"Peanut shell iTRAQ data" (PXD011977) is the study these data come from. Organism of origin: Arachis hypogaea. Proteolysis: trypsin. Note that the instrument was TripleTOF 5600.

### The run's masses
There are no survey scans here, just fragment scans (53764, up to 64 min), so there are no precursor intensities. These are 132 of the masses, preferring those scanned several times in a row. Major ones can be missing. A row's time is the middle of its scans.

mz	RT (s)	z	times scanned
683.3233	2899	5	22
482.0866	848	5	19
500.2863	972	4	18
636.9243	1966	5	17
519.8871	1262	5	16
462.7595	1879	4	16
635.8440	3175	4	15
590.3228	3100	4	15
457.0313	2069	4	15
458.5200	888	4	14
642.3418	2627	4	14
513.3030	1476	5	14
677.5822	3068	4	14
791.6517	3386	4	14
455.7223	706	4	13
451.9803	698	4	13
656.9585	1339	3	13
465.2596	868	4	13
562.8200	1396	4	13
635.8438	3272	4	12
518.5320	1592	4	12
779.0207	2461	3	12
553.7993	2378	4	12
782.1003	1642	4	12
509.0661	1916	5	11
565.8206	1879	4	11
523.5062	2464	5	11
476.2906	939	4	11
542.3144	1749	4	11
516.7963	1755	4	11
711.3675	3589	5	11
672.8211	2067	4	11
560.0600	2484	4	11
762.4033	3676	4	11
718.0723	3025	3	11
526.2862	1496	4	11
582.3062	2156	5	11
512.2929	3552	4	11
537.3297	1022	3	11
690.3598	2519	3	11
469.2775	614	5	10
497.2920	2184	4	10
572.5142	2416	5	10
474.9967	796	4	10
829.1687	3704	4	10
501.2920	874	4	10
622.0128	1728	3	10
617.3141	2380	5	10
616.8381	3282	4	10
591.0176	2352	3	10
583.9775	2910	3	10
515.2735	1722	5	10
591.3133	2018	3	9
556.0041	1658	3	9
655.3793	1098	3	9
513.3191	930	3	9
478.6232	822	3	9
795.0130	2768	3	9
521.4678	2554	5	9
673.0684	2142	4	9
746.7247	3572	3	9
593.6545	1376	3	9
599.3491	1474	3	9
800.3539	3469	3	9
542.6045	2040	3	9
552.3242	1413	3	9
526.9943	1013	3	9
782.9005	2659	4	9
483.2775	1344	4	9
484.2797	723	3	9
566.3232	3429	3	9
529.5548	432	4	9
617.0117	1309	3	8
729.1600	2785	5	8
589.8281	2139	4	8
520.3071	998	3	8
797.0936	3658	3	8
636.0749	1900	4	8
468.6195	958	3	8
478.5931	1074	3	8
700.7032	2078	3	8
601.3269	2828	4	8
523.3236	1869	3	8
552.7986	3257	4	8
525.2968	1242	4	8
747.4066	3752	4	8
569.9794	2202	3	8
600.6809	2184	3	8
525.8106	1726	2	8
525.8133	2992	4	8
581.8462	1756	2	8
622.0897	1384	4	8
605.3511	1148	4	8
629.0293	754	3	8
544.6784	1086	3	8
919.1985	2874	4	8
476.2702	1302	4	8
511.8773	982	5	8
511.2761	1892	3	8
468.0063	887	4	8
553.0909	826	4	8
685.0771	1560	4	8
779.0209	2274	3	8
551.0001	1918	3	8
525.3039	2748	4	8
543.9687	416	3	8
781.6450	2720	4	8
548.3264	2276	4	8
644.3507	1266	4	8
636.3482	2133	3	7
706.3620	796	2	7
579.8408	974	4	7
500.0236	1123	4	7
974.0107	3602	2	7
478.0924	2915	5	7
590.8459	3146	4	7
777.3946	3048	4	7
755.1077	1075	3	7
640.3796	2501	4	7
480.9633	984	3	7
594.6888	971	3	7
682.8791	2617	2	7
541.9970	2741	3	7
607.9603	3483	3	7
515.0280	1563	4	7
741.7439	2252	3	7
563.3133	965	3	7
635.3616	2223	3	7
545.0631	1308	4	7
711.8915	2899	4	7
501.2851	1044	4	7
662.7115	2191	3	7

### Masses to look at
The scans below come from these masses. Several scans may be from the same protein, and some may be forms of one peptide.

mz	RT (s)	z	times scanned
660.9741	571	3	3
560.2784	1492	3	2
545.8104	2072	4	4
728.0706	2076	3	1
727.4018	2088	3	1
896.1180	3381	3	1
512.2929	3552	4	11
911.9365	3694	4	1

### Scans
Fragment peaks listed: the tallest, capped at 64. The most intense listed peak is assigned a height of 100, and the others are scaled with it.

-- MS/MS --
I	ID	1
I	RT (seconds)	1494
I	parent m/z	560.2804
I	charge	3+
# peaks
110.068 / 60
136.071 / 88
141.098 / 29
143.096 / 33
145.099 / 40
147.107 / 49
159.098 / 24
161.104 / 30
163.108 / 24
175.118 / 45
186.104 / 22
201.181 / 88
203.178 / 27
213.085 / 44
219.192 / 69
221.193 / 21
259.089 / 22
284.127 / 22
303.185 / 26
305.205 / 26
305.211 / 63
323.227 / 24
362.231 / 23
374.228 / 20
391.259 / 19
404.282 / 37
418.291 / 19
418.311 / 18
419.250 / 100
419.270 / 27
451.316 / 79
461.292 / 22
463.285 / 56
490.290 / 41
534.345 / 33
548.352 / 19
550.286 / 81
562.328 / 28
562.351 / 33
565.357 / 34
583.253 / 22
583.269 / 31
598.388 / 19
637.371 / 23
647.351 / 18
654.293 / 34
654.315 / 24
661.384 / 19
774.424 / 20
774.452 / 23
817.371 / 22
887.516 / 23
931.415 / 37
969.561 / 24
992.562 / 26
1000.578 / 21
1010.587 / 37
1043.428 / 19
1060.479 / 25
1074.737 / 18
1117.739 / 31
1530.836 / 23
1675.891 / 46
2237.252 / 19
Top hit: (+304.21)-NSLENYAYNMR, good, 90%
Fragment matches: y1 (175.118) | tag ion (305.211) | a1 (391.259) | b1 (419.250) | y4 (583.269) | y5 (654.293) | y6 (817.371) | y7 (931.415) | y8-17 (1043.428)

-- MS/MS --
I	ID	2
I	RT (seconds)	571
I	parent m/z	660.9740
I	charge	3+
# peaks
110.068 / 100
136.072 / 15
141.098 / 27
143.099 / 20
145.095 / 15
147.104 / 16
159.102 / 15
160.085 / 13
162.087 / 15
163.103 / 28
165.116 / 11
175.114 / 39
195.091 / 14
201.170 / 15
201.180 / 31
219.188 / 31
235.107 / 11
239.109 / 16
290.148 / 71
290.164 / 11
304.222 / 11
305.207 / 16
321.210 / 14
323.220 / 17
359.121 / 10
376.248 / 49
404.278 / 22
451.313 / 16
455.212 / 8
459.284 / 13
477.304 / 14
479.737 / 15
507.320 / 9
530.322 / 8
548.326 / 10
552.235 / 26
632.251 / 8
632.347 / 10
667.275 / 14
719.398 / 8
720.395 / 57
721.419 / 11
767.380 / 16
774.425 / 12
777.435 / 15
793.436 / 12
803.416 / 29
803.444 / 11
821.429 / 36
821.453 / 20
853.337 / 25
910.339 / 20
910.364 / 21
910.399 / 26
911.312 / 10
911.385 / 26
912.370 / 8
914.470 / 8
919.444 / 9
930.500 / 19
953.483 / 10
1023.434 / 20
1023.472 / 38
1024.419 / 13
Top hit: (+304.21)-ATAGN(+0.98)THLGGEDFDN(+0.98)R, firm, 98%
Fragment matches: y2 (290.148) | int. GGED (359.121) | b1 (376.248) | b2-18 (459.284) | b2 (477.304) | b3-18 (530.322) | b3 (548.326) | y4 (552.235) | y5 (667.275) | b5 (720.395) | a6 (793.436) | b6-18 (803.416) | b6 (821.429) | y7 (853.337) | y8 (910.364) | y9 (1023.434)

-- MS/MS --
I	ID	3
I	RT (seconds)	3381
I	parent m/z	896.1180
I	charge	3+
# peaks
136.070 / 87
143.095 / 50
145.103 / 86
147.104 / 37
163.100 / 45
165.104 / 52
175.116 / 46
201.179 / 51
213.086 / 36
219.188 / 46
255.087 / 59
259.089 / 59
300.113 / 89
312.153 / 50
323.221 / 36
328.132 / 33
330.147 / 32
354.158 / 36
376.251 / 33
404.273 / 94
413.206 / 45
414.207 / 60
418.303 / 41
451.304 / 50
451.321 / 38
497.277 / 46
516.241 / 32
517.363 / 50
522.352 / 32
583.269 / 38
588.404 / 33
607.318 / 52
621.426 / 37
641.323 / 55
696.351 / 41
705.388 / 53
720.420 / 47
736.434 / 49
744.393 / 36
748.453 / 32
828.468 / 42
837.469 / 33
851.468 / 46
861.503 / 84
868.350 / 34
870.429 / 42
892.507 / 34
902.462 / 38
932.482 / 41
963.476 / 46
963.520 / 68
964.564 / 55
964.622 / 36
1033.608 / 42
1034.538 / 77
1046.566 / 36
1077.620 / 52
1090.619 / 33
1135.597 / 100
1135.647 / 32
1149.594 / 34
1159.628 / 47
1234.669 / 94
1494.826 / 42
Top hit: (+304.21)-VIAC(+57.02)IGDGSFQVTAQDISTMIR, good, 90%
Fragment matches: y1 (175.116) | b2 (517.363) | b3 (588.404) | y5 (607.318) | y6 (720.420) | b5 (861.503) | y8 (963.476) | y9 (1034.538) | y10 (1135.597) | b9-18 (1159.628) | y11 (1234.669)

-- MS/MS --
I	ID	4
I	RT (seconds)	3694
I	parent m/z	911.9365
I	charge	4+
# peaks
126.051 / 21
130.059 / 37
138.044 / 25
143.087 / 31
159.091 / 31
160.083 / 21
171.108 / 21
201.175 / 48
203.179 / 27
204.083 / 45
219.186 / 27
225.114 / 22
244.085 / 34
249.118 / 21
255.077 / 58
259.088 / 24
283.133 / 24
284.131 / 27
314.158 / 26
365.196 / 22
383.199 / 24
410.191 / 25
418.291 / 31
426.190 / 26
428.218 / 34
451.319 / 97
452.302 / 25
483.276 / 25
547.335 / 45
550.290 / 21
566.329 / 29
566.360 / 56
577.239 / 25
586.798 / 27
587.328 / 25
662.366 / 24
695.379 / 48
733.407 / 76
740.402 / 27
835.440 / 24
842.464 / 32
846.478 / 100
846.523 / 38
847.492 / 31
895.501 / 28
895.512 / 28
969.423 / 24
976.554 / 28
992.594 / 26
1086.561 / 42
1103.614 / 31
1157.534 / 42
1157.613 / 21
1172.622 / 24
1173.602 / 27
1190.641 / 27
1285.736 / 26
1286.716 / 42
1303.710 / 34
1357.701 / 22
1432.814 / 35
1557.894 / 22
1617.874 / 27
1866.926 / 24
Top hit: (+304.21)-IEDAIEQSIQWLDSNQLAEADEFEDK(+304.21), good, 90%
Fragment matches: W immonium (159.091) | b1 (418.291) | y1 (451.319) | b2 (547.335) | b3 (662.366) | y3 (695.379) | b4 (733.407) | y4 (842.464) | b5 (846.478) | b7-17 (1086.561) | b8-18 (1172.622) | b8-17 (1173.602) | b8 (1190.641) | b9 (1303.710) | b11 (1617.874)

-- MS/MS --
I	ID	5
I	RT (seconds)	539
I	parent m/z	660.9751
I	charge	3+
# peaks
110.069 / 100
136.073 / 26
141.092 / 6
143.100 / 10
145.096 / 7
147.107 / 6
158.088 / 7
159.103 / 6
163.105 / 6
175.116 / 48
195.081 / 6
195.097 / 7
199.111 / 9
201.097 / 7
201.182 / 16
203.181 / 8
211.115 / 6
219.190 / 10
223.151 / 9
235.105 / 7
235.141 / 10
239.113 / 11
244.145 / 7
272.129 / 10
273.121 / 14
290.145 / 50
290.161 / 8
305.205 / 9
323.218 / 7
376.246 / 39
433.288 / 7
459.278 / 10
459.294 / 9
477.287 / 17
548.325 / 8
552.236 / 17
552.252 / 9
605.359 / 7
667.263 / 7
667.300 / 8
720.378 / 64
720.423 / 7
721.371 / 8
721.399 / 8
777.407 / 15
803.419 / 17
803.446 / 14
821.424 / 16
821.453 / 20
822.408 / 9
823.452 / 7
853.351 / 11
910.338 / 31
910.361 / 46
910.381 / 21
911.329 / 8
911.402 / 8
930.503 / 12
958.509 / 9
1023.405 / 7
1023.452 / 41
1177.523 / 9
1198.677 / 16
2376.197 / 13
Same precursor as scan 2. Recurring here: scan 2's b3, b5, b6, y2, y4, y5, y8 and y9.
Top hit: (+304.21)-ATAGN(+0.98)THLGGEDFDN(+0.98)R, firm, 99%
Fragment matches: H immonium (110.069) | y1 (175.116) | int. TH-28 (211.115) | int. TH (239.113) | y2-17 (273.121) | y2 (290.145) | b1 (376.246) | b2-18 (459.294) | b2 (477.287) | b3 (548.325) | y4 (552.236) | b4 (605.359) | y5 (667.263) | b5 (720.378) | b6-18 (803.419) | b6 (821.424) | y8 (910.361) | y9 (1023.452)

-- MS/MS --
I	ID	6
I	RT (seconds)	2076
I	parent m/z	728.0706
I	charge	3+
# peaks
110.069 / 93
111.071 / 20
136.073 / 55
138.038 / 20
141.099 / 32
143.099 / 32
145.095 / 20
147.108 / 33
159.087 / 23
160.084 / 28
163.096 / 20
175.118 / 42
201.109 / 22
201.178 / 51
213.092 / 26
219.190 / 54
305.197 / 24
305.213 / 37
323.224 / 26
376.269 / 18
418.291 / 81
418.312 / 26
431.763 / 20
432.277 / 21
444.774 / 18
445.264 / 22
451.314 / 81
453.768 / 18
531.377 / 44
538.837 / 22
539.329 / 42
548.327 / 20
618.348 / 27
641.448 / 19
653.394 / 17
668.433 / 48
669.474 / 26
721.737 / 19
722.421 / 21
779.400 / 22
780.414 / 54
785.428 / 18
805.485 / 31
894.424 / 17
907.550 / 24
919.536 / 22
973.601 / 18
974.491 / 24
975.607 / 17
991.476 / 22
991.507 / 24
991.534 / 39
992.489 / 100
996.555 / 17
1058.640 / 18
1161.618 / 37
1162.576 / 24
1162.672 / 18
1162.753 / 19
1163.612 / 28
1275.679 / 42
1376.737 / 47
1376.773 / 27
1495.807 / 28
Top hit: (+304.21)-ILHHTIGLPDFSQELR picked at isotope +2, firm, 99%
Fragment matches: H immonium (110.069) | H immonium 13C (111.071) | y1 (175.118) | b1 (418.291) | b5-18^2+ (444.774) | b5^2+ (453.768) | b2 (531.377) | b3 (668.433) | parent-17^3+ (721.737) | y6 (779.400) | b4 (805.485) | y7 (894.424) | y8 (991.476) | y8 13C (992.489) | b7-18 (1058.640)

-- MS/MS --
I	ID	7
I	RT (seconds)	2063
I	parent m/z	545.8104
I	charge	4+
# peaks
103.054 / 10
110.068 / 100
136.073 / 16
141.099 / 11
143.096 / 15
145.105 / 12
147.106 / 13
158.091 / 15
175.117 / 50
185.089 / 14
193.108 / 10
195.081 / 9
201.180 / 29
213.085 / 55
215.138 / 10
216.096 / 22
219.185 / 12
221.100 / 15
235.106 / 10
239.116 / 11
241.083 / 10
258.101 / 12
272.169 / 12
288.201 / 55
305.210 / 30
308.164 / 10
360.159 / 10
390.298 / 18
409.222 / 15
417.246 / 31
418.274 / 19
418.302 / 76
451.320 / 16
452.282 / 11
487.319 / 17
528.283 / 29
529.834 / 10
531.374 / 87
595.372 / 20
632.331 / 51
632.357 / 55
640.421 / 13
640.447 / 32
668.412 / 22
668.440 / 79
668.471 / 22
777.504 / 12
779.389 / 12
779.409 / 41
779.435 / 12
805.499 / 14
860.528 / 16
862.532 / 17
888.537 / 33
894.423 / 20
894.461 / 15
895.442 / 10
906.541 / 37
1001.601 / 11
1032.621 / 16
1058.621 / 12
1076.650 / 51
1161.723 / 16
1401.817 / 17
Top hit: (+304.21)-ILHHTIGLPDFSQELR, firm, 99%
Fragment matches: H immonium (110.068) | y1-17 (158.091) | y1 (175.117) | int. TI (215.138) | int. SQ (216.096) | int. FS (235.106) | int. HT (239.116) | y2 (288.201) | tag ion (305.210) | y5-17^2+ (308.164) | a1 (390.298) | int. HTIG (409.222) | y3 (417.246) | b1 (418.302) | y4-17 (528.283) | b7-18^2+ (529.834) | b2 (531.374) | b8^2+ (595.372) | y5 (632.331) | a3 (640.447) | b3 (668.440) | a4 (777.504) | y6 (779.409) | b4 (805.499) | b5-18 (888.537) | y7 (894.423) | b5 (906.541) | b6-18 (1001.601) | b7-18 (1058.621) | b7 (1076.650) | b10 (1401.817)

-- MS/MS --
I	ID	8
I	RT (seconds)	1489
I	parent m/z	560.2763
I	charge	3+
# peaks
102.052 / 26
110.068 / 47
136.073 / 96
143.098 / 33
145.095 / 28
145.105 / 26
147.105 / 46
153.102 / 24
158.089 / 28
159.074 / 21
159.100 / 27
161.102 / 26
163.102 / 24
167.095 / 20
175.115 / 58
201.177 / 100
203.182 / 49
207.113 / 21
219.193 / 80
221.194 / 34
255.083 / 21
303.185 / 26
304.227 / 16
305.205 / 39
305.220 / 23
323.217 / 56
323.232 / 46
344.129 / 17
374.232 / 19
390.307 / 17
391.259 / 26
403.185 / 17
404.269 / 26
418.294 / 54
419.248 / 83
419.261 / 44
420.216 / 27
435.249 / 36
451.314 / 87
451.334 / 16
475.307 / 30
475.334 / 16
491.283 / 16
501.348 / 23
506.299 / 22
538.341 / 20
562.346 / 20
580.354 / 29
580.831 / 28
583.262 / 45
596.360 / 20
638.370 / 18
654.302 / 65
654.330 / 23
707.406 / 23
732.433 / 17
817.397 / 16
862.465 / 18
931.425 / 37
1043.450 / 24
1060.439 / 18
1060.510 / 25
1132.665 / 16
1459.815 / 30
The same precursor as scan 1 and at about the same time. Recurring here: scan 1's b1, y4, y5 and y7.
Top hit: (+304.21)-NSLENYAYNMR, good, 90%
Fragment matches: a1 (391.259) | b1 (419.261) | y4 (583.262) | y5 (654.302) | b5 (862.465) | y7 (931.425) | y8 (1060.439)

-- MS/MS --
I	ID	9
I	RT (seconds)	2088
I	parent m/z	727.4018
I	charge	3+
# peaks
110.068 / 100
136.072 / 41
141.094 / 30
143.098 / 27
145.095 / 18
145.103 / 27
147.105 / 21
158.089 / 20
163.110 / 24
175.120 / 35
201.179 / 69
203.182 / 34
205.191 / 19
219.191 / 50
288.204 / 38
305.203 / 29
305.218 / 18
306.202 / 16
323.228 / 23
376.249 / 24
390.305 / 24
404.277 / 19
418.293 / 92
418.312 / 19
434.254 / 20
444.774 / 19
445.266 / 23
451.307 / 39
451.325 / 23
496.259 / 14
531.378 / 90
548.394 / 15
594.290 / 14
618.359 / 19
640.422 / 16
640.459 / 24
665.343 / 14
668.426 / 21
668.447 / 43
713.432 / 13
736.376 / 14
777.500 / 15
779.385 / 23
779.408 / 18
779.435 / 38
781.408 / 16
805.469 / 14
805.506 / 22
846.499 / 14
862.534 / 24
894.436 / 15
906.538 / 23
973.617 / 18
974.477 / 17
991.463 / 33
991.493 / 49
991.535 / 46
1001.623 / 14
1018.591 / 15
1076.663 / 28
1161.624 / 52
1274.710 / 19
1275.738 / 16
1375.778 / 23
The same neutral mass as scan 7, at another charge and at about the same time. Shared peaks include scan 7's b3, b4, b5, b7, y1, y2, y6 and y7.
Top hit: (+304.21)-ILHHTIGLPDFSQELR, firm, 99%
Fragment matches: H immonium (110.068) | y1 (175.120) | y2 (288.204) | a1 (390.305) | b1 (418.293) | b5-18^2+ (444.774) | b2 (531.378) | b3 (668.447) | y6 (779.408) | b4 (805.506) | y7 (894.436) | b5 (906.538) | y8-17 (974.477) | y8 (991.493) | b6-18 (1001.623) | b7 (1076.663)

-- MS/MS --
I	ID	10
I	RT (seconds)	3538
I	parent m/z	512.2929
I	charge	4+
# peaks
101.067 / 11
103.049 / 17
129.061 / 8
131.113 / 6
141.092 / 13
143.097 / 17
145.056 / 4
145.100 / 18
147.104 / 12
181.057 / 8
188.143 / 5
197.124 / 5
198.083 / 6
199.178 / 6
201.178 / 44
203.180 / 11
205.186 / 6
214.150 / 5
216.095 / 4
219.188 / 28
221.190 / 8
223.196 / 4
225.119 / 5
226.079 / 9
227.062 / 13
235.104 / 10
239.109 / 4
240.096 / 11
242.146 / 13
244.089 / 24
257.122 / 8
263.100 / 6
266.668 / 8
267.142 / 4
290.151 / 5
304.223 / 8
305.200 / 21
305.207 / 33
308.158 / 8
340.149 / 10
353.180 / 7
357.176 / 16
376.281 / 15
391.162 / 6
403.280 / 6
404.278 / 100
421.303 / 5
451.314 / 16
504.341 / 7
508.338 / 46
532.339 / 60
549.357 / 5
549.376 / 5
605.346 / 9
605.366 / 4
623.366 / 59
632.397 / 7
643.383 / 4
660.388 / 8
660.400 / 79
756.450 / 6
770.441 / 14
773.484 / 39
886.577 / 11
Top hit: (+304.21)-VQQLLQDFFN(+0.98)GK(+304.21), firm, 99%
Fragment matches: int. LQD (357.176) | a1 (376.281) | int. QDF (391.162) | b1 (404.278) | y1 (451.314) | a2 (504.341) | y2 (508.338) | b2 (532.339) | y3 (623.366) | a3 (632.397) | b3-17 (643.383) | b3 (660.400) | b4-17 (756.450) | y4 (770.441) | b4 (773.484) | b5 (886.577)

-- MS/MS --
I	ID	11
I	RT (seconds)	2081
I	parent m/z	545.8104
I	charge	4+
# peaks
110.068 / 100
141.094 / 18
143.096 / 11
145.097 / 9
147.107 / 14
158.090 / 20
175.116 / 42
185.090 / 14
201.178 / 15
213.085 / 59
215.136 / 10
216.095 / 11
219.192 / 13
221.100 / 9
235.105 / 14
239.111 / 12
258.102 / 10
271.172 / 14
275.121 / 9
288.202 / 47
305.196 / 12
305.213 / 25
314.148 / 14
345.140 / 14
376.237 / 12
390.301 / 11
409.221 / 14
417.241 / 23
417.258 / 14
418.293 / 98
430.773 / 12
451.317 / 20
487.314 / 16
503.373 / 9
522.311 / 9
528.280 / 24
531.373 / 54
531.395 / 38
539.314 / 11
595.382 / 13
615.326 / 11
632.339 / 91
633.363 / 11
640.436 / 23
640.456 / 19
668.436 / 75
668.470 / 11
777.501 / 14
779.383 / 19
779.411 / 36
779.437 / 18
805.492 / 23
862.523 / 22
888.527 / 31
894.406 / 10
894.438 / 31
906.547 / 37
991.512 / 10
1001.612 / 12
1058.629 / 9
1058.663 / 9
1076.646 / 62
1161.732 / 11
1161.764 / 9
The same precursor as scan 7 and at about the same time. Recurring here: that scan's b7, b8^2+, y1, y2, y3, y5, y6 and y7.
Top hit: (+304.21)-ILHHTIGLPDFSQELR, firm, 99%
Fragment matches: H immonium (110.068) | y1-17 (158.090) | y1 (175.116) | int. PD-28 (185.090) | int. PD (213.085) | int. TI (215.136) | int. SQ (216.095) | int. FS (235.105) | int. HT (239.111) | y2-17 (271.172) | int. HH (275.121) | y2 (288.202) | tag ion (305.213) | int. SQE (345.140) | a1 (390.301) | y3 (417.241) | b1 (418.293) | y4-17 (528.280) | b2 (531.373) | b8^2+ (595.382) | y5 (632.339) | a3 (640.436) | b3 (668.436) | a4 (777.501) | y6 (779.411) | b4 (805.492) | b5-18 (888.527) | y7 (894.438) | b5 (906.547) | b6-18 (1001.612) | b7-18 (1058.629) | b7 (1076.646)

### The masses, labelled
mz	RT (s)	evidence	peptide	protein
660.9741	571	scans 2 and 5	(+304.21)-ATAGN(+0.98)THLGGEDFDN(+0.98)R	a variant or close relative of Heat shock cognate 70 kDa protein (A0A445DA84)
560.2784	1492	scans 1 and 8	(+304.21)-NSLENYAYNMR	a variant or close relative of Heat shock cognate 70 kDa protein (A0A445DA84)
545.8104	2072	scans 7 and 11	(+304.21)-ILHHTIGLPDFSQELR	pyruvate decarboxylase (A0A445BBS5)
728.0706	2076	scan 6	(+304.21)-ILHHTIGLPDFSQELR picked at isotope +2	pyruvate decarboxylase (A0A445BBS5)
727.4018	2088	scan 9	(+304.21)-ILHHTIGLPDFSQELR	pyruvate decarboxylase (A0A445BBS5)
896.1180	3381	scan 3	(+304.21)-VIAC(+57.02)IGDGSFQVTAQDISTMIR	pyruvate decarboxylase (A0A445BBS5)
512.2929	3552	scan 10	(+304.21)-VQQLLQDFFN(+0.98)GK(+304.21)	Heat shock cognate 70 kDa protein (A0A445DA84)
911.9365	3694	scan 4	(+304.21)-IEDAIEQSIQWLDSNQLAEADEFEDK(+304.21)	a variant or close relative of Heat shock cognate 70 kDa protein (A0A445DA84)

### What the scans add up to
- Scans 1, 2, 4, 5, 8 and 10: 4 peptides of Heat shock cognate 70 kDa protein (Ahy_A04g017192, A0A445DA84) or of its close relatives.
- Scans 3, 6, 7, 9 and 11: 2 peptides of pyruvate decarboxylase (Ahy_A10g051169, A0A445BBS5). These scans cover residues 120-135 and 445-466 of its 574 residues.